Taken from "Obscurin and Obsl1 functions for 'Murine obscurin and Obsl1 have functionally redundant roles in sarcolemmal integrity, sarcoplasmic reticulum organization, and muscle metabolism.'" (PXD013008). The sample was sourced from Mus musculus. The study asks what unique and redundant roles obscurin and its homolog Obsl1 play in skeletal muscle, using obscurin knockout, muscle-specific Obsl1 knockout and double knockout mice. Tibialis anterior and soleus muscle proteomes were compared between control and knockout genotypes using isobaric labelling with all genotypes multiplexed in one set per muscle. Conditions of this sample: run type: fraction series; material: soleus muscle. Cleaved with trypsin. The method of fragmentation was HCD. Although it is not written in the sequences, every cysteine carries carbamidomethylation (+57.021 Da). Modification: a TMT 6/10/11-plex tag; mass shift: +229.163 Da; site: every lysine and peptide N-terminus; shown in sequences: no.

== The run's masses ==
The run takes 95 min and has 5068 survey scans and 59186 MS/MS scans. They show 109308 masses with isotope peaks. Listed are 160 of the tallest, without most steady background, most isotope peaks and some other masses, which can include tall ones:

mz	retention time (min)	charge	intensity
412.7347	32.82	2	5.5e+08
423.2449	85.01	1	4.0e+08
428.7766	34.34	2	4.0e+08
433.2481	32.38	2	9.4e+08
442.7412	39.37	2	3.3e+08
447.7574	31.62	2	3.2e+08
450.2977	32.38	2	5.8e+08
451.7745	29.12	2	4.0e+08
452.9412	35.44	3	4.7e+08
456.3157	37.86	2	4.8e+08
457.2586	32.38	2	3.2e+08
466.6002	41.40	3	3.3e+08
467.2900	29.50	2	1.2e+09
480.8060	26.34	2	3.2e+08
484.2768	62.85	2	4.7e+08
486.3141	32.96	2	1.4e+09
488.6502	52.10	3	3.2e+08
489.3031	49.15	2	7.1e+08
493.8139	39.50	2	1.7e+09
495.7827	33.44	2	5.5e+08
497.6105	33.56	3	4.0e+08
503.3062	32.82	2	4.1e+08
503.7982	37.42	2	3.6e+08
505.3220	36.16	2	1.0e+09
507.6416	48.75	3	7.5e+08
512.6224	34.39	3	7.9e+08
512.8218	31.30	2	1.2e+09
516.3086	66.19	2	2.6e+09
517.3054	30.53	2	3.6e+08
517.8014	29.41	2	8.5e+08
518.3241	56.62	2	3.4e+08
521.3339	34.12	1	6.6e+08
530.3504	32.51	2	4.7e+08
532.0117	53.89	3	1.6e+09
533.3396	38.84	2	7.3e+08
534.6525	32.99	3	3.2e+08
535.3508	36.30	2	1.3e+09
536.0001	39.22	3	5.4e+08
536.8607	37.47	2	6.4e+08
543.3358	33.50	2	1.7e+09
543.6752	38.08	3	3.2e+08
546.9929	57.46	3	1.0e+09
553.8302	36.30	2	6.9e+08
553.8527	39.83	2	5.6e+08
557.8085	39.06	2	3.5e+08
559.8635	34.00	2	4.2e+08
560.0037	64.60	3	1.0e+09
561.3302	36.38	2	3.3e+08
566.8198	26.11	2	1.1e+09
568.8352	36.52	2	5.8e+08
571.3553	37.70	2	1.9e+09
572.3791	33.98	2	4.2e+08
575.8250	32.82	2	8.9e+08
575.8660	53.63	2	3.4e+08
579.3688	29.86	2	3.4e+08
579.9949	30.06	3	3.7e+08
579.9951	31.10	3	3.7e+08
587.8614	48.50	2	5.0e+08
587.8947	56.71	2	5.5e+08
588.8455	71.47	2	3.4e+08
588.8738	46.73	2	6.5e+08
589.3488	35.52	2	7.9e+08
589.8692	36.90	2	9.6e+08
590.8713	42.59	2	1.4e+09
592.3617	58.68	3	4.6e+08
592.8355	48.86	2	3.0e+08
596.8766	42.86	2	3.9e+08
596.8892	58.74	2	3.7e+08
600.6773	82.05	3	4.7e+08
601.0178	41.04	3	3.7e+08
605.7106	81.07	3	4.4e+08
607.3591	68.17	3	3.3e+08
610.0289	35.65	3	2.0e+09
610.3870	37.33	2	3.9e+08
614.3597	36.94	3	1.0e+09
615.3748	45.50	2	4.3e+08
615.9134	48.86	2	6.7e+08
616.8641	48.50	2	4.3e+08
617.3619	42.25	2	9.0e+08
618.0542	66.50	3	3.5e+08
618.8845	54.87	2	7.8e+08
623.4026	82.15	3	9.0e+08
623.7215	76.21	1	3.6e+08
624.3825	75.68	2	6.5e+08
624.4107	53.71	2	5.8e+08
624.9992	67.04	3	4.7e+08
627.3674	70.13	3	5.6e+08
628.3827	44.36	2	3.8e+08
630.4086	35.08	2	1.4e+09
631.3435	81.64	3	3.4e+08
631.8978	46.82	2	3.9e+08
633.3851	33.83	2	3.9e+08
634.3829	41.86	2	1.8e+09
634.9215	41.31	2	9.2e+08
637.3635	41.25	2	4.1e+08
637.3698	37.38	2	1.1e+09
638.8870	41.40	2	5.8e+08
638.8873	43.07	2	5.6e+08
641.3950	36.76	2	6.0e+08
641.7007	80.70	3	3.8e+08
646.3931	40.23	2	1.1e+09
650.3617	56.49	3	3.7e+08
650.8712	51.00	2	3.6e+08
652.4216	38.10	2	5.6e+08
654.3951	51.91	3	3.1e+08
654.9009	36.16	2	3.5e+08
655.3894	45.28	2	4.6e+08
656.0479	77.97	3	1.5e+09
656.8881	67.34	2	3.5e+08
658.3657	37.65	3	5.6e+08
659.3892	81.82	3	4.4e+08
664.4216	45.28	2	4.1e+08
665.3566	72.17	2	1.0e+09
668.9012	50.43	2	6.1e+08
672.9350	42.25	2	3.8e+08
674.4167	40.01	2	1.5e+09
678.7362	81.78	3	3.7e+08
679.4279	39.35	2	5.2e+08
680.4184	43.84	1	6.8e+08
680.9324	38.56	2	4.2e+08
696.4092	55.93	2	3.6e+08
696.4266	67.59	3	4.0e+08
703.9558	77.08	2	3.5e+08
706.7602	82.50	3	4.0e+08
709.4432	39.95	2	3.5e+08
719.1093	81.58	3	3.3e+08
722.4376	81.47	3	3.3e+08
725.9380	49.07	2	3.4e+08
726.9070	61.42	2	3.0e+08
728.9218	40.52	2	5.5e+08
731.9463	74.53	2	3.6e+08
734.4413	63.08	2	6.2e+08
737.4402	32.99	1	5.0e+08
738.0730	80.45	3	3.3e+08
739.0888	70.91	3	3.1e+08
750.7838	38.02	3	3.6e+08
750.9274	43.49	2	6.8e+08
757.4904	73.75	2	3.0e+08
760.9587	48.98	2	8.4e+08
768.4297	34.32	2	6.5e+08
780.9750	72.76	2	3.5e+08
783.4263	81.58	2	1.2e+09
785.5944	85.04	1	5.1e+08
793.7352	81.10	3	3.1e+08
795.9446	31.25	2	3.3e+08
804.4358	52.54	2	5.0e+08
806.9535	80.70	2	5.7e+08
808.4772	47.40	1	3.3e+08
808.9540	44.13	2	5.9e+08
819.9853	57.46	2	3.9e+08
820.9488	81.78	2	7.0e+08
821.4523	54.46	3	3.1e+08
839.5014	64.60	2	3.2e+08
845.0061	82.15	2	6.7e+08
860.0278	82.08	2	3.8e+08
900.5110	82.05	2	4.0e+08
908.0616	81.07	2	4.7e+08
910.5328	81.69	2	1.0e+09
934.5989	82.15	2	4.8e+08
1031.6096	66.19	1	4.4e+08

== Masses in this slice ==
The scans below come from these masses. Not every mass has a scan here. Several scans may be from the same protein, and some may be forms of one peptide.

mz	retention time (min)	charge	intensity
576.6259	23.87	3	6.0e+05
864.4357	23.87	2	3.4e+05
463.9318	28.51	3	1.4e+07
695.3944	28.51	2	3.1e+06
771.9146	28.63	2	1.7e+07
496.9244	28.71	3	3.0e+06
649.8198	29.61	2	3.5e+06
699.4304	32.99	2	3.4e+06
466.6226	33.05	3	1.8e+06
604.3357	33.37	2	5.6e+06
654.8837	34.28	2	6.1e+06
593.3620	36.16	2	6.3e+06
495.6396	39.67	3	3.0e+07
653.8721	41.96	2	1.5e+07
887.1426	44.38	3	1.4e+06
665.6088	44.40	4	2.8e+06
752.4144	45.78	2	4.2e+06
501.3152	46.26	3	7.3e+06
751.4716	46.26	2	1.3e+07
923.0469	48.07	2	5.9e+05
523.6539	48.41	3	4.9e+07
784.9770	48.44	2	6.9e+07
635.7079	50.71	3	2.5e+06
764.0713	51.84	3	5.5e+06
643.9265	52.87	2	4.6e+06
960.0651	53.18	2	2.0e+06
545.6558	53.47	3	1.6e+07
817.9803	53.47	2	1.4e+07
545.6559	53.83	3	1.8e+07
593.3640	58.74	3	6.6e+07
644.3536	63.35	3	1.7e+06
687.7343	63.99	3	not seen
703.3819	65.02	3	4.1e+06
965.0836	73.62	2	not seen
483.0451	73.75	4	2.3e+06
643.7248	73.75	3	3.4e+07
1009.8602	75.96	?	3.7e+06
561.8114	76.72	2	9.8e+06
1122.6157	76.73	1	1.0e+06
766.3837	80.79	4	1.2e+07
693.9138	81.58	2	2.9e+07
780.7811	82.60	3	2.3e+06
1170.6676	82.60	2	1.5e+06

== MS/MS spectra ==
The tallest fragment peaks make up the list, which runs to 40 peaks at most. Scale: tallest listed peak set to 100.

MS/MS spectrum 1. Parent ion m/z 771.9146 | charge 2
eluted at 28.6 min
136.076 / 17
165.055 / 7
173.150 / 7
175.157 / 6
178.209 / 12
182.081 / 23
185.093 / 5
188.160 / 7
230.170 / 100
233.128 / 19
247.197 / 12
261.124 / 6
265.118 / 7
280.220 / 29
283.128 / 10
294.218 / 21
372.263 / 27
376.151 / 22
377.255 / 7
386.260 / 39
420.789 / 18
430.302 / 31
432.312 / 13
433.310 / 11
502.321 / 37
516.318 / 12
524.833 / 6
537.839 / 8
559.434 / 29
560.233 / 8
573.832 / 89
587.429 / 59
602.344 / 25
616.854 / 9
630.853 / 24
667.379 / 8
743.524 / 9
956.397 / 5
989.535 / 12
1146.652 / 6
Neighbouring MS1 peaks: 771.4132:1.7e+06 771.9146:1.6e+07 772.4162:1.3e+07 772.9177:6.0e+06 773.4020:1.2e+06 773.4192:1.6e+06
Plausible peptides:
* KPSPYDGGTY | 0.99
Protein: Myosin-binding protein C, slow-type (Mybpc1, A0A571BEN1)
Fragment matches: 182.081: y1 +Y | 283.128: y2 +T | 956.397: y9 | 587.429: b1 +K | 516.318: b5(2+) | 1146.652: b6 +D | 573.832: b6(2+) | 602.344: b7(2+) +G | 630.853: b8(2+) +G | 265.118: y2-H2O | 559.434: a1 | 743.524: a3 | 376.151: int PYD | 560.233: int PSPYD | 136.076: imm. Y | 230.170: tag ion

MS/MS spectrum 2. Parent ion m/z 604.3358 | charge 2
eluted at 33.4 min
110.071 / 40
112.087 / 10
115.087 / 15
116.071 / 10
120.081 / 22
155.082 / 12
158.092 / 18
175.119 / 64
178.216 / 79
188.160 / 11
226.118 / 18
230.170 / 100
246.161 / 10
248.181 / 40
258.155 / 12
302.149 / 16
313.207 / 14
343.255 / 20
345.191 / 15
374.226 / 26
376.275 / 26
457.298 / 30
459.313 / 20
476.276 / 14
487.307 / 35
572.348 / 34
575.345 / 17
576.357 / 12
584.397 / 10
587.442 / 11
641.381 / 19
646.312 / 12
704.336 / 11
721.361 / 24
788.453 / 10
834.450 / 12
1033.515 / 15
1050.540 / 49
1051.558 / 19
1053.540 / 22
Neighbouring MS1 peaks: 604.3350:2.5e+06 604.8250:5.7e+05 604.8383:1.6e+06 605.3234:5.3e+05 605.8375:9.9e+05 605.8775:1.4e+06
Plausible peptides:
* GSLPGFSSAR | 0.99
Protein: Perilipin-4 (Plin4, O88492)
Fragment matches: 175.119: y1 +R | 246.161: y2 +A | 721.361: y7 | 834.450: y8 +L | 374.226: b2 +GS | 487.307: b3 +L | 641.381: b5 +PG | 788.453: b6 +F | 158.092: y1-NH3 | 704.336: y7-NH3 | 459.313: a3 | 302.149: int PGF | 112.087: imm. R-NH3 | 120.081: imm. F | 230.170: tag ion

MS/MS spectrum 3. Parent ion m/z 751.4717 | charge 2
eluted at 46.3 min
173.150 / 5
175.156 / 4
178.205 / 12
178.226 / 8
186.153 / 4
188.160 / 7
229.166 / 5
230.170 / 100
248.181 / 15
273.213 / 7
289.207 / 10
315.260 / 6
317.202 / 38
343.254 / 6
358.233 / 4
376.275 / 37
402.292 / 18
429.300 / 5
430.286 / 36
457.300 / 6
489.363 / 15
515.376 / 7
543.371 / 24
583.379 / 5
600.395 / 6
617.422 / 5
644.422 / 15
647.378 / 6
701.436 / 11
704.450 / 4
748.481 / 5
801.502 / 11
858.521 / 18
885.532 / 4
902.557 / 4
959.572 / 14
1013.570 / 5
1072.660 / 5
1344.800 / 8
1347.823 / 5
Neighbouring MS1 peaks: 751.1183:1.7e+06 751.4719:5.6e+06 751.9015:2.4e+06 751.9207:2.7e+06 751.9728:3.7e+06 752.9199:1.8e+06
Plausible peptides:
* SLLTGPSQLK | 0.99
Protein: Phosphoglucomutase-like protein 5 (Pgm5, Q8BZF8)
Fragment matches: 376.275: y1 +K | 489.363: y2 +L | 617.422: y3 +Q | 704.450: y4 +S | 801.502: y5 +P | 858.521: y6 +G | 959.572: y7 +T | 1072.660: y8 +L | 317.202: b1 +S | 430.286: b2 +L | 543.371: b3 +L | 644.422: b4 +T | 701.436: b5 +G | 885.532: b7 +PS | 1013.570: b8 +Q | 600.395: y3-NH3 | 289.207: a1 | 402.292: a2 | 515.376: a3 | 230.170: tag ion

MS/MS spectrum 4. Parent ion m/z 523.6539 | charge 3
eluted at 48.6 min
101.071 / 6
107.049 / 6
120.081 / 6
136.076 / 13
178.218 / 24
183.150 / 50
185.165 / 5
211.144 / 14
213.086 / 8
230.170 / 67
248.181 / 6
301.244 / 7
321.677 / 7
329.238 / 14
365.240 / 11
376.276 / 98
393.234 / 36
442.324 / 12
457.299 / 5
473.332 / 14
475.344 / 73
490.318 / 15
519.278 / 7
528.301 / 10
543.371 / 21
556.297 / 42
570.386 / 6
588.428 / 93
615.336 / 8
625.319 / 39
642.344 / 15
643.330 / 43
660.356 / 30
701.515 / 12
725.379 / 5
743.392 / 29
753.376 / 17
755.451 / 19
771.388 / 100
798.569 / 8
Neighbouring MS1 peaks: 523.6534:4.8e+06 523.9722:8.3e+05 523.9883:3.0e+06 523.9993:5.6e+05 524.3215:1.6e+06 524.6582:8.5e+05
Plausible peptides:
* YYSQPILVK | 0.99
Protein: Myosin-binding protein C, slow-type (Mybpc1, A0A571BEN1)
Fragment matches: 376.276: y1 +K | 475.344: y2 +V | 588.428: y3 +L | 701.515: y4 +I | 798.569: y5 +P | 393.234: b1 +Y | 556.297: b2 +Y | 643.330: b3 +S | 771.388: b4 +Q | 625.319: b3-H2O | 753.376: b4-H2O | 365.240: a1 | 528.301: a2 | 615.336: a3 | 743.392: a4 | 183.150: int PI-CO | 211.144: int PI | 101.071: imm. Q | 136.076: imm. Y | 230.170: tag ion

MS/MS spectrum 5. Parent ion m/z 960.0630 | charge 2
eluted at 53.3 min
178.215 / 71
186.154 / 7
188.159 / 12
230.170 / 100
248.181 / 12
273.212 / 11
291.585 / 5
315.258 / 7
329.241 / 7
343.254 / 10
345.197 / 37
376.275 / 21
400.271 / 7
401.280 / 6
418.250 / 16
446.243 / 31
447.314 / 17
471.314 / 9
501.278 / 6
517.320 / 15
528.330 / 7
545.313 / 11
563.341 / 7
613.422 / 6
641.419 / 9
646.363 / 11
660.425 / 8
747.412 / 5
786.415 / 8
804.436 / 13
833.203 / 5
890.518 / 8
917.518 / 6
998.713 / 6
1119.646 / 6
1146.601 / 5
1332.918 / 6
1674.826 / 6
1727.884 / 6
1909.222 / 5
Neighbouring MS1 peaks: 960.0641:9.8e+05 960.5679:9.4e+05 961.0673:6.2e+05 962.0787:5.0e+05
Plausible peptides:
* DTVTTGLTGALNVAK | 0.50
* DTVTTGLTGAINVAK | 0.50
Mass alone cannot separate the I and L versions.
Protein: Perilipin-4 (Plin4, O88492)
Fragment matches, assuming the first: 376.275: y1 +K | 447.314: y2 +A | 660.425: y4 +NV | 345.197: b1 +D | 446.243: b2 +T | 545.313: b3 +V | 646.363: b4 +T | 747.412: b5 +T | 804.436: b6 +G | 917.518: b7 +L | 1146.601: b10 +TGA | 786.415: b6-H2O | 418.250: a2 | 517.320: a3 | 230.170: tag ion

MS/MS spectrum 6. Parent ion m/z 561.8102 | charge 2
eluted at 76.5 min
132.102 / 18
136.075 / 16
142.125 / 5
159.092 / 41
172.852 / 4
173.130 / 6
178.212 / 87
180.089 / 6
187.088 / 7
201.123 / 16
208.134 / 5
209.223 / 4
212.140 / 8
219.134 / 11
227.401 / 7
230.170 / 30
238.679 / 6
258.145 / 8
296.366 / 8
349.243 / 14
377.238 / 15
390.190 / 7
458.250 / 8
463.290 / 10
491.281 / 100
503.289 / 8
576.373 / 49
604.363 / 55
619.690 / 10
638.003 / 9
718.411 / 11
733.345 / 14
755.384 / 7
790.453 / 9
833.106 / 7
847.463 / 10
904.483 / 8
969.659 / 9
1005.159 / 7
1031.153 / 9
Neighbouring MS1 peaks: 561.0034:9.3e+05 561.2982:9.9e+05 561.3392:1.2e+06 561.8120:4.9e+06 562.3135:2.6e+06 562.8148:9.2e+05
Plausible peptides:
* FNIWGGSL | 0.99
Protein: Trifunctional enzyme subunit beta, mitochondrial (Hadhb, Q99JY0)
Fragment matches: 132.102: y1 +L | 219.134: y2 +S | 377.238: b1 +F | 491.281: b2 +N | 604.363: b3 +I | 790.453: b4 +W | 847.463: b5 +G | 904.483: b6 +G | 201.123: y2-H2O | 258.145: y3-H2O | 349.243: a1 | 463.290: a2 | 576.373: a3 | 159.092: imm. W | 230.170: tag ion

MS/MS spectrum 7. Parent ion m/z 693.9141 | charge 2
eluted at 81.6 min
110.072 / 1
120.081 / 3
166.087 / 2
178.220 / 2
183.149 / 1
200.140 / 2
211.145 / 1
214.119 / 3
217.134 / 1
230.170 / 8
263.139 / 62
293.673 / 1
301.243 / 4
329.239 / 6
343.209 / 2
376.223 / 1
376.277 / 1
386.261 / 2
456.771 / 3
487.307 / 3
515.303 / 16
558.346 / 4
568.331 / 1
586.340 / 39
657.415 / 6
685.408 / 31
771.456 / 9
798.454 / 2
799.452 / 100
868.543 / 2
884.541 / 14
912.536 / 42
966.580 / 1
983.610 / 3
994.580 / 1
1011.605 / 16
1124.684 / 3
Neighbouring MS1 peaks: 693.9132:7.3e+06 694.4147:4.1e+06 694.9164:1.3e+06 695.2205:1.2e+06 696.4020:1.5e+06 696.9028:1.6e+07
Plausible peptides:
* VGEAVNLVIPF | 0.99
Protein: Myosin-binding protein C, slow-type (Mybpc1, A0A571BEN1)
Fragment matches: 166.087: y1 +F | 263.139: y2 +P | 376.223: y3 +I | 329.239: b1 +V | 386.261: b2 +G | 515.303: b3 +E | 586.340: b4 +A | 685.408: b5 +V | 799.452: b6 +N | 912.536: b7 +L | 1011.605: b8 +V | 1124.684: b9 +I | 568.331: b4-H2O | 994.580: b8-NH3 | 301.243: a1 | 487.307: a3 | 558.346: a4 | 657.415: a5 | 771.456: a6 | 884.541: a7 | 983.610: a8 | 183.149: int IP-CO | 211.145: int IP | 214.119: int VN | 120.081: imm. F | 230.170: tag ion

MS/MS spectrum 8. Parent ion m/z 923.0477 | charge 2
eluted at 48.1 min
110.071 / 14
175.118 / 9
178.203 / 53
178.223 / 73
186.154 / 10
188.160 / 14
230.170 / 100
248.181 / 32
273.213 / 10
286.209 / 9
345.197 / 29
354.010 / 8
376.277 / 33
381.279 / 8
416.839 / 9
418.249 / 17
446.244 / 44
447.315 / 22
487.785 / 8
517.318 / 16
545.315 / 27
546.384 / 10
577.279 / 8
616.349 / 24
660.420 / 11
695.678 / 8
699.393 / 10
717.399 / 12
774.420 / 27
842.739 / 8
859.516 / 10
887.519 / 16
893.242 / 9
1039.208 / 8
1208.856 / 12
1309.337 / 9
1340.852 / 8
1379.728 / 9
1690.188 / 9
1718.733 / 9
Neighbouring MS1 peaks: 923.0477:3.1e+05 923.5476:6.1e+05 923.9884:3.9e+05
Plausible peptides:
* DTVATGLAGAVNVAK | 0.99
Protein: Perilipin-4 (Plin4, O88492)
Fragment matches: 376.277: y1 +K | 447.315: y2 +A | 546.384: y3 +V | 660.420: y4 +N | 345.197: b1 +D | 446.244: b2 +T | 545.315: b3 +V | 616.349: b4 +A | 717.399: b5 +T | 774.420: b6 +G | 887.519: b7 +L | 699.393: b5-H2O | 418.249: a2 | 517.318: a3 | 230.170: tag ion

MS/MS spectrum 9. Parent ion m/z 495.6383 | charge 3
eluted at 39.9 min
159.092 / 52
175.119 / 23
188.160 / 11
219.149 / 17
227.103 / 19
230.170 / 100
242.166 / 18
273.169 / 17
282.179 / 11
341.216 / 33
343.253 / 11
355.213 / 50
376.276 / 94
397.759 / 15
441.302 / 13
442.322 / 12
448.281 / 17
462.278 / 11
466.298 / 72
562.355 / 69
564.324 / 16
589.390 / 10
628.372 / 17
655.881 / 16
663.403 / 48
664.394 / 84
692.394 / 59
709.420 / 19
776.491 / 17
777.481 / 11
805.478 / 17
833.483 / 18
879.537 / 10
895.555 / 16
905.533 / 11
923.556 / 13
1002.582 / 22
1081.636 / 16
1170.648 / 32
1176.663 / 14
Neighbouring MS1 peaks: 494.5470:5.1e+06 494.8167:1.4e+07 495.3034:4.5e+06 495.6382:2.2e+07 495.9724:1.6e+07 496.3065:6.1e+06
Plausible peptides:
* PRPELTWK | 0.99
Protein: Myosin-binding protein C, slow-type (Mybpc1, A0A571BEN1)
Fragment matches: 376.276: y1 +K | 562.355: y2 +W | 663.403: y3 +T | 776.491: y4 +L | 905.533: y5 +E | 1002.582: y6 +P | 242.166: b2(2+) +PR | 709.420: b4 +PE | 355.213: b4(2+) | 923.556: b6 +LT | 462.278: b6(2+) | 273.169: y2-NH3(2+) | 466.298: b2-NH3 | 282.179: b3-NH3(2+) | 692.394: b4-NH3 | 805.478: b5-NH3 | 895.555: a6 | 227.103: int PE | 159.092: imm. W | 230.170: tag ion

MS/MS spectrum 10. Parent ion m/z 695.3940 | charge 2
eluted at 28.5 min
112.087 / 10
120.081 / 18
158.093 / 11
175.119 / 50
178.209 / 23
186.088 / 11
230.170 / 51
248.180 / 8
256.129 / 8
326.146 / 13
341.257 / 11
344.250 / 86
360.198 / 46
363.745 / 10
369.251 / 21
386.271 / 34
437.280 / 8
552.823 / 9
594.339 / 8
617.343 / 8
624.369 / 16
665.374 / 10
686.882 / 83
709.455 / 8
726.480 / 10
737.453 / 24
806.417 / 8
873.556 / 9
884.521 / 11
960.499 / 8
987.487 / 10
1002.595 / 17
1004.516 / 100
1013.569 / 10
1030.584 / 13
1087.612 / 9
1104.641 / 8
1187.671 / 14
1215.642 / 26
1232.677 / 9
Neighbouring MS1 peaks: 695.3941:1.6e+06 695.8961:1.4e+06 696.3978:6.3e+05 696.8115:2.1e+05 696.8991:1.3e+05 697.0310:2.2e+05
Plausible peptides:
* RPTGLFEGQR | 0.99
Protein: Phosphoglucomutase-like protein 5 (Pgm5, Q8BZF8)
Fragment matches: 175.119: y1 +R | 360.198: y3 +GQ | 806.417: y7 | 1004.516: y9 +PT | 386.271: b1 +R | 1030.584: b7 | 1087.612: b8 +G | 158.093: y1-NH3 | 987.487: y9-NH3 | 624.369: b4-NH3 | 737.453: b5-NH3 | 884.521: b6-NH3 | 1013.569: b7-NH3 | 1002.595: a7 | 686.882: p-NH3(2+) | 186.088: int GQ | 256.129: int PTG | 112.087: imm. R-NH3 | 120.081: imm. F | 230.170: tag ion

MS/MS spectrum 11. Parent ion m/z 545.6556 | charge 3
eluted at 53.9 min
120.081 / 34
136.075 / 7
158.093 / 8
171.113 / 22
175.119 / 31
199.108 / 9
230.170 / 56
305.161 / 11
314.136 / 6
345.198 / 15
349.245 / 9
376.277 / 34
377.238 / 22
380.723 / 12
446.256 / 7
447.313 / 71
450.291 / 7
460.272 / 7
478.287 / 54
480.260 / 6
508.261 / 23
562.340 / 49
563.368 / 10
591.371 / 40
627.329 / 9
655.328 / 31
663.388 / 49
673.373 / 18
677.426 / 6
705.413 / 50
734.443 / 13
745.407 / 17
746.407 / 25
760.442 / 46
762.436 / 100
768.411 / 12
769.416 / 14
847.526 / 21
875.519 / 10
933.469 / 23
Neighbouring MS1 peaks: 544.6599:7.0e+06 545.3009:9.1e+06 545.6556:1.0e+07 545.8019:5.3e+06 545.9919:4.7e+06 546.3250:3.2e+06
Plausible peptides:
* FTINGLPTDAK | 0.99
Protein: Myosin-binding protein C, slow-type (Mybpc1, A0A571BEN1)
Fragment matches: 376.277: y1 +K | 447.313: y2 +A | 562.340: y3 +D | 663.388: y4 +T | 760.442: y5 +P | 380.723: y5(2+) | 377.238: b1 +F | 478.287: b2 +T | 591.371: b3 +I | 705.413: b4 +N | 762.436: b5 +G | 875.519: b6 +L | 460.272: b2-H2O | 745.407: b5-NH3 | 349.245: a1 | 450.291: a2 | 734.443: a5 | 847.526: a6 | 171.113: int GL | 199.108: int PT | 314.136: int PTD | 120.081: imm. F | 230.170: tag ion

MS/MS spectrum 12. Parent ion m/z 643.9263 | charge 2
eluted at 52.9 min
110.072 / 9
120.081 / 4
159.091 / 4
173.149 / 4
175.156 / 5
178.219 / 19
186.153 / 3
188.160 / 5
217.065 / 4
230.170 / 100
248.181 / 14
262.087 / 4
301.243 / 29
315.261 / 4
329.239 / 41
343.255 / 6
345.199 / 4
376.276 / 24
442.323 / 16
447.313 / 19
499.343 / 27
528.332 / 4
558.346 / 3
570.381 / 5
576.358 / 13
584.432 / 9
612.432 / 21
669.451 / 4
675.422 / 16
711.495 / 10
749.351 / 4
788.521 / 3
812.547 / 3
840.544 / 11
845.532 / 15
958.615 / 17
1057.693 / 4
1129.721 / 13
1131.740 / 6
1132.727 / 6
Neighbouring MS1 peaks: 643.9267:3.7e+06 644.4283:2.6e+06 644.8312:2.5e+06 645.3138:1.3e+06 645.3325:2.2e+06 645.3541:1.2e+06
Plausible peptides:
* VLGIVEAK | 0.99
Protein: EH domain-binding protein 1-like protein 1 (Ehbp1l1, Q99MS7)
Fragment matches: 376.276: y1 +K | 447.313: y2 +A | 576.358: y3 +E | 675.422: y4 +V | 788.521: y5 +I | 845.532: y6 +G | 958.615: y7 +L | 329.239: b1 +V | 442.323: b2 +L | 499.343: b3 +G | 612.432: b4 +I | 711.495: b5 +V | 840.544: b6 +E | 558.346: y3-H2O | 301.243: a1 | 584.432: a4 | 812.547: a6 | 230.170: tag ion

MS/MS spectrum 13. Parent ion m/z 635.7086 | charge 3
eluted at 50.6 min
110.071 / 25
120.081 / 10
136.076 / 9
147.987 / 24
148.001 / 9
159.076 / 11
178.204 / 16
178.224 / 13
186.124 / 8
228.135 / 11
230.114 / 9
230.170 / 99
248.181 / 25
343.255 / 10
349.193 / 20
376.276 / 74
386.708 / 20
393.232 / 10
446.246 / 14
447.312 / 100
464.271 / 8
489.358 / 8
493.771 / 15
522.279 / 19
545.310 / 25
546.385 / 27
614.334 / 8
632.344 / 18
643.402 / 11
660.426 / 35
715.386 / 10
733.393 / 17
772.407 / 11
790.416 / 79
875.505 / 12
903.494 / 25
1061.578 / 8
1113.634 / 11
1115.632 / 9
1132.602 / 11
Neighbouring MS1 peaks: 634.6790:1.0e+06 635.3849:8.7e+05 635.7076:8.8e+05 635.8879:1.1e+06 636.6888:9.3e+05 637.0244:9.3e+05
Plausible peptides:
* DTVSTGLTGALNVAK | 0.99
Protein: a variant or close relative of Perilipin-4 (Plin4, O88492)
Fragment matches: 376.276: y1 +K | 447.312: y2 +A | 546.385: y3 +V | 660.426: y4 +N | 446.246: b2 +DT | 545.310: b3 +V | 632.344: b4 +S | 733.393: b5 +T | 790.416: b6 +G | 903.494: b7 +L | 1061.578: b9 +TG | 1132.602: b10 +A | 643.402: y4-NH3 | 614.334: b4-H2O | 715.386: b5-H2O | 772.407: b6-H2O | 875.505: a7 | 159.076: int TG | 228.135: int LN | 230.114: int TGA | 230.170: tag ion

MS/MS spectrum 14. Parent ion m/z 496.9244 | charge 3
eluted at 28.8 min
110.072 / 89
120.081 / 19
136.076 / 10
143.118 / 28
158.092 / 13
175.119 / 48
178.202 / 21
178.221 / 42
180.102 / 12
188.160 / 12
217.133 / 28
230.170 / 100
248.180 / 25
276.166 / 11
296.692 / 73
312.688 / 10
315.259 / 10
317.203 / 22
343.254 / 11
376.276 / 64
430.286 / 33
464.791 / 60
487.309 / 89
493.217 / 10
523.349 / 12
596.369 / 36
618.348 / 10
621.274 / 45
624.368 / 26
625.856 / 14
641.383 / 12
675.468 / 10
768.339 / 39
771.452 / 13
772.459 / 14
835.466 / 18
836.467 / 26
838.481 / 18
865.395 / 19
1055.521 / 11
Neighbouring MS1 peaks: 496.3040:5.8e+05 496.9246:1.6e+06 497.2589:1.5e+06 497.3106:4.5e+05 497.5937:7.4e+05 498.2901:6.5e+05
Plausible peptides:
* SLGHPFGATGCR | 0.99
Protein: Trifunctional enzyme subunit beta, mitochondrial (Hadhb, Q99JY0)
Fragment matches: 175.119: y1 +R | 493.217: y4 +TGC | 621.274: y6 +GA | 768.339: y7 +F | 865.395: y8 +P | 317.203: b1 +S | 430.286: b2 +L | 487.309: b3 +G | 624.368: b4 +H | 312.688: b4(2+) | 158.092: y1-NH3 | 596.369: a4 | 110.072: imm. H | 120.081: imm. F | 230.170: tag ion

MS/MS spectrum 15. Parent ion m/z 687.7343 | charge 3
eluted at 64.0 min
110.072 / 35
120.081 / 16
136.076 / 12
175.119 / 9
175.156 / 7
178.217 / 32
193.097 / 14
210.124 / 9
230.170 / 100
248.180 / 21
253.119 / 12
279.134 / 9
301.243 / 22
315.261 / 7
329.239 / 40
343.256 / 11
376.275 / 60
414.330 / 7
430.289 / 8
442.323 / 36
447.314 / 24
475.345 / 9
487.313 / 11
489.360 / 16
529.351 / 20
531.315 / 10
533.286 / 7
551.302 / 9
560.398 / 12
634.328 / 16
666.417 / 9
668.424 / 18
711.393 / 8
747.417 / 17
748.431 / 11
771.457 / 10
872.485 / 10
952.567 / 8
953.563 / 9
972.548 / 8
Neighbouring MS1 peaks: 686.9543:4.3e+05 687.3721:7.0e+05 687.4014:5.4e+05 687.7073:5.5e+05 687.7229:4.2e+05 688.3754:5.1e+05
Plausible peptides:
* VQWAGTVVLESGEVK with an M+1 precursor | 0.55
Protein: EH domain-binding protein 1-like protein 1 (Ehbp1l1, Q99MS7), if the peptide is right
Fragment matches: 376.275: y1 +K | 475.345: y2 +V | 748.431: y5 +SGE | 329.239: b1 +V | 872.485: b6 | 972.548: y7-H2O | 301.243: a1 | 230.170: tag ion

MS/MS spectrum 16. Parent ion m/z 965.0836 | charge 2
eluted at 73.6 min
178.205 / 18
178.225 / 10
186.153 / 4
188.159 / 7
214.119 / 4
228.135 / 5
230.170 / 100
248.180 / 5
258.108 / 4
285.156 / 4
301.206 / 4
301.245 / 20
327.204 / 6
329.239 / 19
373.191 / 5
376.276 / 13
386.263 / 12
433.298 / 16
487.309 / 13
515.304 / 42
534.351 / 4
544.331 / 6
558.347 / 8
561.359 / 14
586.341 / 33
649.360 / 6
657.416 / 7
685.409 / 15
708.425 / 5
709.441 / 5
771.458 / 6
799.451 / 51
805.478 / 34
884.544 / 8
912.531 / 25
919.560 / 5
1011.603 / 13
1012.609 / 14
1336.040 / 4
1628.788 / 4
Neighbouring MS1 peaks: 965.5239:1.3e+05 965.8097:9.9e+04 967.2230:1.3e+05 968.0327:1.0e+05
Compared with scan 7, this peptide measures about 542.34 Da heavier. Shared peaks include that scan's b1, b2, b3, b4, b5, b6, b7 and b8. Moved by the same mass: scan 7's y1 to 708.425 (y4 here), y2 to 805.478 (y5 here).
Plausible peptides:
* VGEAVNLVIPFQGK | 0.99
Protein: Myosin-binding protein C, slow-type (Mybpc1, A0A571BEN1)
Fragment matches: 376.276: y1 +K | 433.298: y2 +G | 561.359: y3 +Q | 708.425: y4 +F | 805.478: y5 +P | 329.239: b1 +V | 386.263: b2 +G | 515.304: b3 +E | 586.341: b4 +A | 685.409: b5 +V | 799.451: b6 +N | 912.531: b7 +L | 1011.603: b8 +V | 544.331: y3-NH3 | 301.245: a1 | 487.309: a3 | 558.347: a4 | 657.416: a5 | 771.458: a6 | 884.544: a7 | 214.119: int VN | 228.135: int NL | 258.108: int GEA | 285.156: int AVN | 327.204: int VNL | 373.191: int PFQ | 230.170: tag ion | 1012.609: b8 M+1

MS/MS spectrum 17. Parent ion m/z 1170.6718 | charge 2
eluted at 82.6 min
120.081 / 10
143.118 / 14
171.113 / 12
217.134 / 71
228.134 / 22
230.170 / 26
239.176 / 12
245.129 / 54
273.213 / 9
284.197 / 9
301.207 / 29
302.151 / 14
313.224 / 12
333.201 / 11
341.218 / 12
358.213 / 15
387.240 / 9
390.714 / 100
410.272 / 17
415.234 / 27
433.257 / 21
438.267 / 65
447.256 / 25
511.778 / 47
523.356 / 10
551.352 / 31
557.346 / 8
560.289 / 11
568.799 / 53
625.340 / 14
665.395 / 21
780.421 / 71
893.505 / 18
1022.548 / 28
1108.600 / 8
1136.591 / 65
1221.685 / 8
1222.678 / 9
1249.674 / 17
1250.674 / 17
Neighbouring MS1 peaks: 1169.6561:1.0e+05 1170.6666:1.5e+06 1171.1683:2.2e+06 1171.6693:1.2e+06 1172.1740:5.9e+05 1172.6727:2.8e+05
Plausible peptides:
* AHLNDLENIVPFLGIGLLY | 0.90
Protein: Microsomal glutathione S-transferase 1 (Mgst1, Q91VS7)
Fragment matches: 301.207: b1 +A | 438.267: b2 +H | 551.352: b3 +L | 665.395: b4 +N | 780.421: b5 +D | 893.505: b6 +L | 1022.548: b7 +E | 1136.591: b8 +N | 1249.674: b9 +I | 625.340: b9(2+) | 273.213: a1 | 410.272: a2 | 523.356: a3 | 1108.600: a8 | 1221.685: a9 | 228.134: int GIG | 284.197: int LGI | 341.218: int LGIG | 358.213: int PFL | 415.234: int PFLG | 120.081: imm. F | 230.170: tag ion | 1222.678: a9 M+1 | 1250.674: b9 M+1

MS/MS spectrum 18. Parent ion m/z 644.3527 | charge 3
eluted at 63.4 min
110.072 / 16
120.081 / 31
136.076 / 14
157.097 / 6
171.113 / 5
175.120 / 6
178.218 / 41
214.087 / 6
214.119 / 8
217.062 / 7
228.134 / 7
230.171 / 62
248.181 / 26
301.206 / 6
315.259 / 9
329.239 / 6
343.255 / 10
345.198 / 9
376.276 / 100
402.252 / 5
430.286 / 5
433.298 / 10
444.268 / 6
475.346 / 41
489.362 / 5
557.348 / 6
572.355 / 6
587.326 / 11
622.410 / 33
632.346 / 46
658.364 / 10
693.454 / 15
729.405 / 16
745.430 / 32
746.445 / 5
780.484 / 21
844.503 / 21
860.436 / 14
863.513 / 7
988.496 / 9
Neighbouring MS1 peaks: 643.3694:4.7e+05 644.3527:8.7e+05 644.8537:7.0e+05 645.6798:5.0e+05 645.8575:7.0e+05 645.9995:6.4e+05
Plausible peptides:
* TATEIVVQMAAANGIGR | 0.70
* SAIETIVQMAAANGIGR | 0.20
More than one peptide fits the precursor and some of the fragments.
Protein: Phosphoglucomutase-like protein 5 (Pgm5, Q8BZF8), if the peptide is right
Fragment matches, assuming the first: 175.120: y1 +R | 587.326: y6 | 658.364: y7 +A | 729.405: y8 +A | 860.436: y9 +M | 988.496: y10 +Q | 402.252: b2 +TA | 632.346: b4 +TE | 745.430: b5 +I | 844.503: b6 +V | 214.119: int AAA | 228.134: int GIG | 230.171: tag ion

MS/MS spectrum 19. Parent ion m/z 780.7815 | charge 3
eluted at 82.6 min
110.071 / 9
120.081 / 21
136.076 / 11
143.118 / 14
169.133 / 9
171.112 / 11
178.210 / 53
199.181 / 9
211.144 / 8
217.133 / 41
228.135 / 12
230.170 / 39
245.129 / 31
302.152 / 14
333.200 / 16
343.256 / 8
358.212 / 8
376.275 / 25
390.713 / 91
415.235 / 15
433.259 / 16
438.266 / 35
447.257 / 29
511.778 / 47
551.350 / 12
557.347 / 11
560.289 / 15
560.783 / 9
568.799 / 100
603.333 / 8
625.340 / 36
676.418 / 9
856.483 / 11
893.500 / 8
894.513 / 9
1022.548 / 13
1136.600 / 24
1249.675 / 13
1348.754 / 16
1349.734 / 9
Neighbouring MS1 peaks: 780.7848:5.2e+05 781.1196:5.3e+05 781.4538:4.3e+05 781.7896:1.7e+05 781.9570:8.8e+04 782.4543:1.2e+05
The same neutral mass as scan 17, at another charge and at about the same time. Shared peaks include scan 17's b2, b3, b6, b7, b8, b9 and b9(2+).
Plausible peptides:
* AHLNDLENIVPFLGIGLLY | 0.98
Protein: Microsomal glutathione S-transferase 1 (Mgst1, Q91VS7)
Fragment matches: 438.266: b2 +AH | 551.350: b3 +L | 333.200: b4(2+) +N | 390.713: b5(2+) +D | 893.500: b6 +L | 447.257: b6(2+) | 1022.548: b7 +E | 511.778: b7(2+) | 1136.600: b8 +N | 568.799: b8(2+) | 1249.675: b9 +I | 625.340: b9(2+) | 1348.754: b10 +V | 560.289: b8-NH3(2+) | 143.118: int LG-CO | 171.112: int LG | 217.133: int PF-CO | 228.135: int LN | 245.129: int PF | 358.212: int PFL | 415.235: int PFLG | 110.071: imm. H | 120.081: imm. F | 136.076: imm. Y | 230.170: tag ion

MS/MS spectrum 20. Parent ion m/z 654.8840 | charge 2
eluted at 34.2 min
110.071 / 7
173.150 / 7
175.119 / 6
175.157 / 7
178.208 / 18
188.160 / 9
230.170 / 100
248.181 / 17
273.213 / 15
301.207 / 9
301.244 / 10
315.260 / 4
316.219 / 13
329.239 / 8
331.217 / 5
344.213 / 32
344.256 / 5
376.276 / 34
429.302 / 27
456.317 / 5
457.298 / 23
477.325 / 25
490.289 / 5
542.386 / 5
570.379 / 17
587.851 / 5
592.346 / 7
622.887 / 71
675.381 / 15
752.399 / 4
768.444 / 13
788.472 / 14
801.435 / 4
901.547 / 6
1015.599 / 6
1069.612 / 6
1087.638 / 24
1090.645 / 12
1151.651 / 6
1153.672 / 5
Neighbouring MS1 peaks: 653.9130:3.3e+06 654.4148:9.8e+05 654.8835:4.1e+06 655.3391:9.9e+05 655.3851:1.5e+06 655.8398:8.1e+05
Plausible peptides:
* NILM[Oxidation]DTK | 0.99
Protein: Perilipin-4 (Plin4, O88492)
Fragment matches: 376.276: y1 +K | 477.325: y2 +T | 592.346: y3 +D | 344.213: b1 +N | 457.298: b2 +I | 570.379: b3 +L | 788.472: y5-CH4SO | 768.444: b5-CH4SO | 316.219: a1 | 429.302: a2 | 542.386: a3 | 622.887: p-CH4SO(2+) | 230.170: tag ion

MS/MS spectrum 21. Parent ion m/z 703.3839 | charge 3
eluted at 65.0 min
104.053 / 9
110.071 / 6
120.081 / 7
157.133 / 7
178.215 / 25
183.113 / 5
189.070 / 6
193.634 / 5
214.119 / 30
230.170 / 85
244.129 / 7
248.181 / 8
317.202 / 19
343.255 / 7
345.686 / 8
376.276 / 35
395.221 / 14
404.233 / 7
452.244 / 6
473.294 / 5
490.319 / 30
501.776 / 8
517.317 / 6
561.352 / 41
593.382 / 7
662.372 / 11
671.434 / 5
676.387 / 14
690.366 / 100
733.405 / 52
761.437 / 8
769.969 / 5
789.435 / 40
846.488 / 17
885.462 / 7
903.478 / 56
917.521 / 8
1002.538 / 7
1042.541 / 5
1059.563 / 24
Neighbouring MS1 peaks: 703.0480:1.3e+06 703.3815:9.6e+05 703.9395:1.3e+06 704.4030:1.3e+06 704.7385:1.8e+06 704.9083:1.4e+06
Plausible peptides: not identified
Some peaks fit a peptide that may have been co-isolated: SPFEVNVGMALGDANK [z=3] - 376.276: y1 | 490.319: y2 | 561.352: y3 | 676.387: y4 | 690.366: b4 | 733.405: y5 | 789.435: b5 | 846.488: y6 | 903.478: b6 | 917.521: y7 | 1059.563: b8

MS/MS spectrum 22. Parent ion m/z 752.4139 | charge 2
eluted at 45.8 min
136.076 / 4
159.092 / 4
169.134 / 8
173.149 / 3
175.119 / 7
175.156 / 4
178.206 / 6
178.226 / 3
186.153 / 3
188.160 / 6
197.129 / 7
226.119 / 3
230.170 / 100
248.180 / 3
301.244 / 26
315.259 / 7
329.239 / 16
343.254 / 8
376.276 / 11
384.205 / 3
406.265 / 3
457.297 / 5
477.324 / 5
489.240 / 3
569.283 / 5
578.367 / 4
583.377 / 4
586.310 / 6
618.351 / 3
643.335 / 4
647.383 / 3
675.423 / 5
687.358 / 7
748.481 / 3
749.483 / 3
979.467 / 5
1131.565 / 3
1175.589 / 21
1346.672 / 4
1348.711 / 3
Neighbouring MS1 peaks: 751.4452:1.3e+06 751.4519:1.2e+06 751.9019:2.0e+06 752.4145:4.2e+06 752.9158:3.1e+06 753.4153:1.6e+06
Plausible peptides:
* VPVYETPAGWR | 0.99
Protein: Phosphoglucomutase-like protein 5 (Pgm5, Q8BZF8)
Fragment matches: 175.119: y1 +R | 586.310: y5 | 687.358: y6 +T | 979.467: y8 +YE | 1175.589: y10 +PV | 329.239: b1 +V | 569.283: y5-NH3 | 301.244: a1 | 226.119: int PAG | 136.076: imm. Y | 159.092: imm. W | 230.170: tag ion

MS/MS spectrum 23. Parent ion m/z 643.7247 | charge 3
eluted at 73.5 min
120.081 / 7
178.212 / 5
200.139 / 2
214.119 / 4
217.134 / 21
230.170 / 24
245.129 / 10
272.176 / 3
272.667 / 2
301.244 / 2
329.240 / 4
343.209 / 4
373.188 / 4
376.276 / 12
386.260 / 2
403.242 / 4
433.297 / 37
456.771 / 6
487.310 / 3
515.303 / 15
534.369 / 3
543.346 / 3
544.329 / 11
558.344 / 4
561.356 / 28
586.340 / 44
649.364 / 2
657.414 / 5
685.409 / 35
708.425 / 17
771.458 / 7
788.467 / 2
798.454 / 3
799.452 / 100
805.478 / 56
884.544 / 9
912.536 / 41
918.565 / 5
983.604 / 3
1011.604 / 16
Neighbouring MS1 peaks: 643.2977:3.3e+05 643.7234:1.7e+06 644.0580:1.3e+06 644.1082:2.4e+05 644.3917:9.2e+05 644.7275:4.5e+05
Same neutral mass as scan 16, in a different charge state and at about the same time. Recurring here: scan 16's b6, b7, b8, y1, y2, y3, y4 and y5.
Plausible peptides:
* VGEAVNLVIPFQGK | 0.99
Protein: Myosin-binding protein C, slow-type (Mybpc1, A0A571BEN1)
Fragment matches: 376.276: y1 +K | 433.297: y2 +G | 561.356: y3 +Q | 708.425: y4 +F | 805.478: y5 +P | 403.242: y5(2+) | 918.565: y6 +I | 329.240: b1 +V | 386.260: b2 +G | 515.303: b3 +E | 586.340: b4 +A | 685.409: b5 +V | 799.452: b6 +N | 912.536: b7 +L | 1011.604: b8 +V | 543.346: y3-H2O | 544.329: y3-NH3 | 272.667: y3-NH3(2+) | 301.244: a1 | 487.310: a3 | 558.344: a4 | 657.414: a5 | 771.458: a6 | 884.544: a7 | 983.604: a8 | 214.119: int VN | 217.134: int PF-CO | 245.129: int PF | 373.188: int PFQ | 120.081: imm. F | 230.170: tag ion

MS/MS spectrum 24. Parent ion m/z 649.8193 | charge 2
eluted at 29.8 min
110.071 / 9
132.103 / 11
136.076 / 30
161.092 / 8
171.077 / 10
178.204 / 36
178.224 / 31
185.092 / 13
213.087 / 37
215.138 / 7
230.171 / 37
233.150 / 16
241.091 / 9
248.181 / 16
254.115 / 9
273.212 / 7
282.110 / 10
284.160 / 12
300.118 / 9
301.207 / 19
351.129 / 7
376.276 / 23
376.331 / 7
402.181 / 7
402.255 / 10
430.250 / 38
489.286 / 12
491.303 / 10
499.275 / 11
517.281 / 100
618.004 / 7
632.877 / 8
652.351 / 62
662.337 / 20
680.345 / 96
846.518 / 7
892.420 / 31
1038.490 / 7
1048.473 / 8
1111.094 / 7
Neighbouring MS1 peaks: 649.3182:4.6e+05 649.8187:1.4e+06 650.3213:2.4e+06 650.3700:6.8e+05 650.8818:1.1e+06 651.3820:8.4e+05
Plausible peptides:
* AESYPDSSTL | 0.99
Protein: Myosin-binding protein C, slow-type (Mybpc1, A0A571BEN1)
Fragment matches: 132.103: y1 +L | 233.150: y2 +T | 301.207: b1 +A | 430.250: b2 +E | 517.281: b3 +S | 680.345: b4 +Y | 892.420: b6 +PD | 215.138: y2-H2O | 499.275: b3-H2O | 662.337: b4-H2O | 1048.473: b8-H2O | 273.212: a1 | 402.255: a2 | 489.286: a3 | 652.351: a4 | 185.092: int PD-CO | 213.087: int PD | 282.110: int PDS-H2O | 300.118: int PDS | 136.076: imm. Y | 230.171: tag ion

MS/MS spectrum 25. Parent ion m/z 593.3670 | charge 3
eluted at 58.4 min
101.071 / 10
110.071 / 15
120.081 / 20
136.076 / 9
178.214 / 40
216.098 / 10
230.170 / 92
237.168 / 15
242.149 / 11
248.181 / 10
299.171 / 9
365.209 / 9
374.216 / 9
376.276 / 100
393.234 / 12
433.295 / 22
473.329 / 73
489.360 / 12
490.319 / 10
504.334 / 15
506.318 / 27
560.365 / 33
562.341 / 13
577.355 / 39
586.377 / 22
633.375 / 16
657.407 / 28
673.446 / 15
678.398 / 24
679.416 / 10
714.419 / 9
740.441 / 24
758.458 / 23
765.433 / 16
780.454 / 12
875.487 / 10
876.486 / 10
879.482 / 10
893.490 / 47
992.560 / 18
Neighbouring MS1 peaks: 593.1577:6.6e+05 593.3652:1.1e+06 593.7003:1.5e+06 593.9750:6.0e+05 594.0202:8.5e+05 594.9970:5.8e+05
Plausible peptides:
* YLATSQVLLSPK | 0.99
Protein: Immunoglobulin heavy constant mu (Ighm, P01872)
Fragment matches: 376.276: y1 +K | 473.329: y2 +P | 237.168: y2(2+) | 560.365: y3 +S | 673.446: y4 +L | 393.234: b1 +Y | 506.318: b2 +L | 577.355: b3 +A | 678.398: b4 +T | 765.433: b5 +S | 893.490: b6 +Q | 992.560: b7 +V | 875.487: b6-H2O | 216.098: int SQ | 101.071: imm. Q | 136.076: imm. Y | 230.170: tag ion | 876.486: b6-H2O M+1

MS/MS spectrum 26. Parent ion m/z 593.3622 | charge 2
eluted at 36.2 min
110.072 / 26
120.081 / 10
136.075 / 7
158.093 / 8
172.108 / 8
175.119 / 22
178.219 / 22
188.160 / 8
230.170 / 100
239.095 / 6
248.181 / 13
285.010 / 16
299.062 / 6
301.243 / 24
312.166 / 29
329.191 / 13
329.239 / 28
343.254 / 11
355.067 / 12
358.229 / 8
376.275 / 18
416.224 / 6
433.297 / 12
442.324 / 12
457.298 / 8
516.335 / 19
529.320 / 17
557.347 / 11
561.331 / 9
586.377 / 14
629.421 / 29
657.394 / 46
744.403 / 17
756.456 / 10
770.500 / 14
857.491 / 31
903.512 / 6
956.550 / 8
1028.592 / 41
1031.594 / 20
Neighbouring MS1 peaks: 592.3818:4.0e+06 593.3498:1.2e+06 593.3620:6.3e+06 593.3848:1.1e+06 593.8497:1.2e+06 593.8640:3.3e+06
Plausible peptides:
* VLSGALSPGR | 0.99
Protein: Methylmalonic aciduria type A homolog, mitochondrial (Mmaa, Q8C7H1)
Fragment matches: 175.119: y1 +R | 329.191: y3 +PG | 416.224: y4 +S | 744.403: y8 | 857.491: y9 +L | 329.239: b1 +V | 442.324: b2 +L | 586.377: b4 +SG | 770.500: b6 +AL | 158.093: y1-NH3 | 312.166: y3-NH3 | 301.243: a1 | 230.170: tag ion

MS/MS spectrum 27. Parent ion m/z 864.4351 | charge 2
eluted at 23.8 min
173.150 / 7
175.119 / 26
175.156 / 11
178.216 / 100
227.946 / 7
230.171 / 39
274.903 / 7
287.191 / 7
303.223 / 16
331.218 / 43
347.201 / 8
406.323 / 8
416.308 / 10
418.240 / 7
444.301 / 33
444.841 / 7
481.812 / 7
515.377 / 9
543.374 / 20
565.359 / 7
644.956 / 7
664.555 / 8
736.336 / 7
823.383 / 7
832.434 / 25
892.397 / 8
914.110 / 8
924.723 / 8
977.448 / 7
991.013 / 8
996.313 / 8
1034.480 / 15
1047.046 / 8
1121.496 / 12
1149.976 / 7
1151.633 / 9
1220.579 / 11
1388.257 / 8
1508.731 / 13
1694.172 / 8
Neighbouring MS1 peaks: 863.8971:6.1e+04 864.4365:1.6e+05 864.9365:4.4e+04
Plausible peptides:
* TLVSGM[Oxidation]ASSACAATR | 0.99
Protein: Perilipin-4 (Plin4, O88492)
Fragment matches: 175.119: y1 +R | 347.201: y3 +AT | 418.240: y4 +A | 736.336: y7 +SAC | 823.383: y8 +S | 331.218: b1 +T | 444.301: b2 +L | 543.374: b3 +V | 977.448: y10-CH4SO | 1121.496: y12-CH4SO | 303.223: a1 | 416.308: a2 | 515.377: a3 | 832.434: p-CH4SO(2+) | 230.171: tag ion

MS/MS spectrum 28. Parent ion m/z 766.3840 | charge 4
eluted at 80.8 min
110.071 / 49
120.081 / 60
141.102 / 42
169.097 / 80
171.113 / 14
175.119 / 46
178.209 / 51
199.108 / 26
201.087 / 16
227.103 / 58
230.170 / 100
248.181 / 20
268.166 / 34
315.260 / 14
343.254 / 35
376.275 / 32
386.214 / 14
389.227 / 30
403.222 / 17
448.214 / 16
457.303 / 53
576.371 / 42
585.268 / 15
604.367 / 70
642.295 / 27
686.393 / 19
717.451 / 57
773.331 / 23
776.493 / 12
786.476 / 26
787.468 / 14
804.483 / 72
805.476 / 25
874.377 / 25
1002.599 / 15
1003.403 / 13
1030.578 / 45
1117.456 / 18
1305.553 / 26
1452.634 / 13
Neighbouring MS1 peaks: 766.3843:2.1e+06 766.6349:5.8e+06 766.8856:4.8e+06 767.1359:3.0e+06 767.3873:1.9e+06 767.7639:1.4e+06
Plausible peptides:
* LNFLSPELPAVAEFSTNETMGHSADR | 0.99
Protein: Trifunctional enzyme subunit beta, mitochondrial (Hadhb, Q99JY0)
Fragment matches: 175.119: y1 +R | 448.214: y4 +SAD | 585.268: y5 +H | 642.295: y6 +G | 773.331: y7 +M | 874.377: y8 +T | 1117.456: y10 +NE | 1305.553: y12 +ST | 1452.634: y13 +F | 343.254: b1 +L | 457.303: b2 +N | 604.367: b3 +F | 717.451: b4 +L | 804.483: b5 +S | 1030.578: b7 +PE | 786.476: b5-H2O | 787.468: b5-NH3 | 315.260: a1 | 576.371: a3 | 141.102: int PA-CO | 169.097: int PA | 171.113: int AV | 199.108: int PE-CO | 201.087: int AE | 227.103: int PE | 268.166: int PAV | 110.071: imm. H | 120.081: imm. F | 230.170: tag ion

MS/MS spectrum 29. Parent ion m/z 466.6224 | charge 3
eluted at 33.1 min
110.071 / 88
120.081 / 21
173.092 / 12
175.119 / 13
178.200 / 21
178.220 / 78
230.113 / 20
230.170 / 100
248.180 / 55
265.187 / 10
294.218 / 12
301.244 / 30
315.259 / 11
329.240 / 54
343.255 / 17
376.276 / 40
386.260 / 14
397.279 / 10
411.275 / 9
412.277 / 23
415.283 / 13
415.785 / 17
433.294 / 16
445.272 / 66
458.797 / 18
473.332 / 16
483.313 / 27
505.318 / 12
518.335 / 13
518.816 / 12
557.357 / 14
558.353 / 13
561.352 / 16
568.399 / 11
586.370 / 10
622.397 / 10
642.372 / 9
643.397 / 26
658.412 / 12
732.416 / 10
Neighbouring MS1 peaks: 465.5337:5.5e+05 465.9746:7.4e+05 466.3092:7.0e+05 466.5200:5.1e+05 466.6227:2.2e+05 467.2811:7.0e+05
Plausible peptides:
* VGLSGPPGAGK | 0.99
Protein: Methylmalonic aciduria type A homolog, mitochondrial (Mmaa, Q8C7H1)
Fragment matches: 376.276: y1 +K | 433.294: y2 +G | 561.352: y4 +GA | 658.412: y5 +P | 329.240: b1 +V | 386.260: b2 +G | 586.370: b4 +LS | 643.397: b5 +G | 415.283: y2-H2O | 301.244: a1 | 230.170: tag ion

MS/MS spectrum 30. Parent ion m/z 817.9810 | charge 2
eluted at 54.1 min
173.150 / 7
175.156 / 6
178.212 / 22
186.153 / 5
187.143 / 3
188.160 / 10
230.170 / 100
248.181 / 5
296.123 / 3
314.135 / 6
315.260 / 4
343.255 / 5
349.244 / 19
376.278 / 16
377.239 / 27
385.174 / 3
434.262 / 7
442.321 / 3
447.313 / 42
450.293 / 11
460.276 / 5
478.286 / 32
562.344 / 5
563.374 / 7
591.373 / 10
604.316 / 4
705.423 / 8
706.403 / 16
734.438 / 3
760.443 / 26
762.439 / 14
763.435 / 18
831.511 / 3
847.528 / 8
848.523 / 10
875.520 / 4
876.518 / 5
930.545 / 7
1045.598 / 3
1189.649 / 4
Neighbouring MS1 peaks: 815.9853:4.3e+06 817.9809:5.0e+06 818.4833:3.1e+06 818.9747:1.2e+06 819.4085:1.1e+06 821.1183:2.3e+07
Same neutral mass as scan 11, in a different charge state and at about the same time. The peaks in common include that scan's b3, b4, b5, b6, y1, y2, y3 and y5.
Plausible peptides:
* FTINGLPTDAK | 0.99
Protein: Myosin-binding protein C, slow-type (Mybpc1, A0A571BEN1)
Fragment matches: 376.278: y1 +K | 447.313: y2 +A | 562.344: y3 +D | 760.443: y5 +PT | 930.545: y7 +GL | 377.239: b1 +F | 478.286: b2 +T | 591.373: b3 +I | 705.423: b4 +N | 762.439: b5 +G | 875.520: b6 +L | 460.276: b2-H2O | 349.244: a1 | 450.293: a2 | 563.374: a3 | 734.438: a5 | 847.528: a6 | 296.123: int PTD-H2O | 314.135: int PTD | 385.174: int PTDA | 230.170: tag ion

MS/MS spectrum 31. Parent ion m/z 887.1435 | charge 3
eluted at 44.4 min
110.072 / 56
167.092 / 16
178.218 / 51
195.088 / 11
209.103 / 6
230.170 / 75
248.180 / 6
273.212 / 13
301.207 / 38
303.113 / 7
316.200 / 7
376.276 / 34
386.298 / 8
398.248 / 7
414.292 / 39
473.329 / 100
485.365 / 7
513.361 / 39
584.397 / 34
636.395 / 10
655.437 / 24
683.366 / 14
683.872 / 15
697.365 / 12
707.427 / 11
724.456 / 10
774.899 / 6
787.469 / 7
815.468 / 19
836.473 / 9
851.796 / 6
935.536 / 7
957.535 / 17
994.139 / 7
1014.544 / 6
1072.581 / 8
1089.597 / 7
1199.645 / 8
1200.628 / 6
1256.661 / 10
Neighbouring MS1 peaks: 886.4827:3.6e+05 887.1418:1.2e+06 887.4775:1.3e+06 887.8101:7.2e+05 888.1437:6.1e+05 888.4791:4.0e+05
Plausible peptides:
* ALVAACAAGGQGHAM[Oxidation]IVEAYPK | 0.99
Protein: Trifunctional enzyme subunit beta, mitochondrial (Hadhb, Q99JY0)
Fragment matches: 376.276: y1 +K | 473.329: y2 +P | 636.395: y3 +Y | 707.427: y4 +A | 836.473: y5 +E | 935.536: y6 +V | 301.207: b1 +A | 414.292: b2 +L | 513.361: b3 +V | 584.397: b4 +A | 655.437: b5 +A | 815.468: b6 +C | 957.535: b8 +AA | 1199.645: b11 +GGQ | 1256.661: b12 +G | 697.365: b13(2+) +H | 273.212: a1 | 386.298: a2 | 485.365: a3 | 787.469: a6 | 167.092: int GH-CO | 195.088: int GH | 209.103: int HA | 303.113: int AAC | 110.072: imm. H | 230.170: tag ion

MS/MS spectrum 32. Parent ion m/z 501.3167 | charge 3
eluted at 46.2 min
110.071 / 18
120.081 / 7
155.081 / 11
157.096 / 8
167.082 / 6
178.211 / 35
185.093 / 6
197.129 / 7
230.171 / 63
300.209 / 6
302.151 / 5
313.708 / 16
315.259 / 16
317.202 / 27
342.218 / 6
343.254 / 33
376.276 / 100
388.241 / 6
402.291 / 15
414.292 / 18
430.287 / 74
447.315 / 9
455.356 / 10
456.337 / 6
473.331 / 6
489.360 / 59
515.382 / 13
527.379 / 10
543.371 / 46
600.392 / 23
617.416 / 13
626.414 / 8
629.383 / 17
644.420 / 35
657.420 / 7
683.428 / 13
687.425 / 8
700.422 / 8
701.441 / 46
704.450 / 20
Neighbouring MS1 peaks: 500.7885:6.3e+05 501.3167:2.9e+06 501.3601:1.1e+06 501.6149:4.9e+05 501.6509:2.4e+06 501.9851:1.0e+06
Same neutral mass as scan 3, at another charge and at about the same time. Shared peaks include scan 3's b2, b3, b4, b5, y1, y2, y3 and y4.
Plausible peptides:
* SLLTGPSQLK | 0.99
Protein: Phosphoglucomutase-like protein 5 (Pgm5, Q8BZF8)
Fragment matches: 376.276: y1 +K | 489.360: y2 +L | 617.416: y3 +Q | 704.450: y4 +S | 317.202: b1 +S | 430.287: b2 +L | 543.371: b3 +L | 644.420: b4 +T | 701.441: b5 +G | 600.392: y3-NH3 | 687.425: y4-NH3 | 626.414: b4-H2O | 683.428: b5-H2O | 402.291: a2 | 155.081: int GP | 157.096: int PS-CO | 167.082: int PS-H2O | 185.093: int PS | 230.171: tag ion

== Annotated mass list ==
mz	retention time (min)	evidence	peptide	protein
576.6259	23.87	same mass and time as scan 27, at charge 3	TLVSGM[Oxidation]ASSACAATR	Plin4
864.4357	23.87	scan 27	TLVSGM[Oxidation]ASSACAATR	Plin4
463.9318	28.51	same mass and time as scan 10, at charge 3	RPTGLFEGQR	Pgm5
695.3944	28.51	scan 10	RPTGLFEGQR	Pgm5
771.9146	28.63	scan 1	KPSPYDGGTY	Mybpc1
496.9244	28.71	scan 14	SLGHPFGATGCR	Hadhb
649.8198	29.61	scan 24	AESYPDSSTL	Mybpc1
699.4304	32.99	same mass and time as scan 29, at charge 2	VGLSGPPGAGK	Mmaa
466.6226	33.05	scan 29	VGLSGPPGAGK	Mmaa
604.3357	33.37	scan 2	GSLPGFSSAR	Plin4
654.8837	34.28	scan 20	NILM[Oxidation]DTK	Plin4
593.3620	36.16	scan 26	VLSGALSPGR	Mmaa
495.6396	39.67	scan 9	PRPELTWK	Mybpc1
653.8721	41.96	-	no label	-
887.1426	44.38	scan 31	ALVAACAAGGQGHAM[Oxidation]IVEAYPK	Hadhb
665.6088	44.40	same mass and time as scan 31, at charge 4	ALVAACAAGGQGHAM[Oxidation]IVEAYPK	Hadhb
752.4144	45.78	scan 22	VPVYETPAGWR	Pgm5
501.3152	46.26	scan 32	SLLTGPSQLK	Pgm5
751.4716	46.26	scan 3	SLLTGPSQLK	Pgm5
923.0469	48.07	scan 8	DTVATGLAGAVNVAK	Plin4
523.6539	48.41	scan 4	YYSQPILVK	Mybpc1
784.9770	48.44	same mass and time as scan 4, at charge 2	YYSQPILVK	Mybpc1
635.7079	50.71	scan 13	DTVSTGLTGALNVAK	a variant or close relative of Plin4
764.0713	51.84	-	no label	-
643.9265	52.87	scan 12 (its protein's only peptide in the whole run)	VLGIVEAK	Ehbp1l1 (rests on one peptide)
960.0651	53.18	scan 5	DTVTTGLTGALNVAK (I or L uncertain)	Plin4
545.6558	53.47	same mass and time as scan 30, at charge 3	FTINGLPTDAK	Mybpc1
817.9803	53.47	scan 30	FTINGLPTDAK	Mybpc1
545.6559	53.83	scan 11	FTINGLPTDAK	Mybpc1
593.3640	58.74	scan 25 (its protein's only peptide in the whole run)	YLATSQVLLSPK	Ighm (rests on one peptide)
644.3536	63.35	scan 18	TATEIVVQMAAANGIGR (uncertain)	Pgm5, if the peptide is right
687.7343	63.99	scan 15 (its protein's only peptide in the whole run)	VQWAGTVVLESGEVK with an M+1 precursor (uncertain)	Ehbp1l1, if the peptide is right (rests on one peptide)
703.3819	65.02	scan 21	no label	-
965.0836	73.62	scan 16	VGEAVNLVIPFQGK	Mybpc1
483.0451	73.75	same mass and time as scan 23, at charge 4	VGEAVNLVIPFQGK	Mybpc1
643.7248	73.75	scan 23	VGEAVNLVIPFQGK	Mybpc1
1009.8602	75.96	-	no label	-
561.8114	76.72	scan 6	FNIWGGSL	Hadhb
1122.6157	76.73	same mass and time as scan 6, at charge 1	FNIWGGSL	Hadhb
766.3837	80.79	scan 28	LNFLSPELPAVAEFSTNETMGHSADR	Hadhb
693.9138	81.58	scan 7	VGEAVNLVIPF	Mybpc1
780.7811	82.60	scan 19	AHLNDLENIVPFLGIGLLY	Mgst1
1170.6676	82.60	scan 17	AHLNDLENIVPFLGIGLLY	Mgst1

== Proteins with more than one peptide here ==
- Scans 1, 4, 7, 9, 11, 16, 23, 24 and 30: 7 peptides of Myosin-binding protein C, slow-type (Mybpc1, A0A571BEN1). These scans cover residues 562-571, 764-774, 792-800, 822-843 and 1077-1086 of its 1139 residues.
- Scans 2, 5, 8, 13, 20 and 27: 6 peptides of Perilipin-4 (Plin4, O88492) or of its close relatives.
- Scans 3, 10, 22 and 32: 3 peptides of Phosphoglucomutase-like protein 5 (Pgm5, Q8BZF8). These scans cover residues 29-38, 215-224 and 355-365 of its 567 residues. Scan 18 may belong here too.
- Scans 6, 14, 28 and 31: 4 peptides of Trifunctional enzyme subunit beta, mitochondrial (Hadhb, Q99JY0). These scans cover residues 205-230, 418-437 and 454-475 of its 475 residues.
- Scans 26 and 29: 2 peptides of Methylmalonic aciduria type A homolog, mitochondrial (Mmaa, Q8C7H1). These scans cover residues 143-153 and 393-402 of its 415 residues.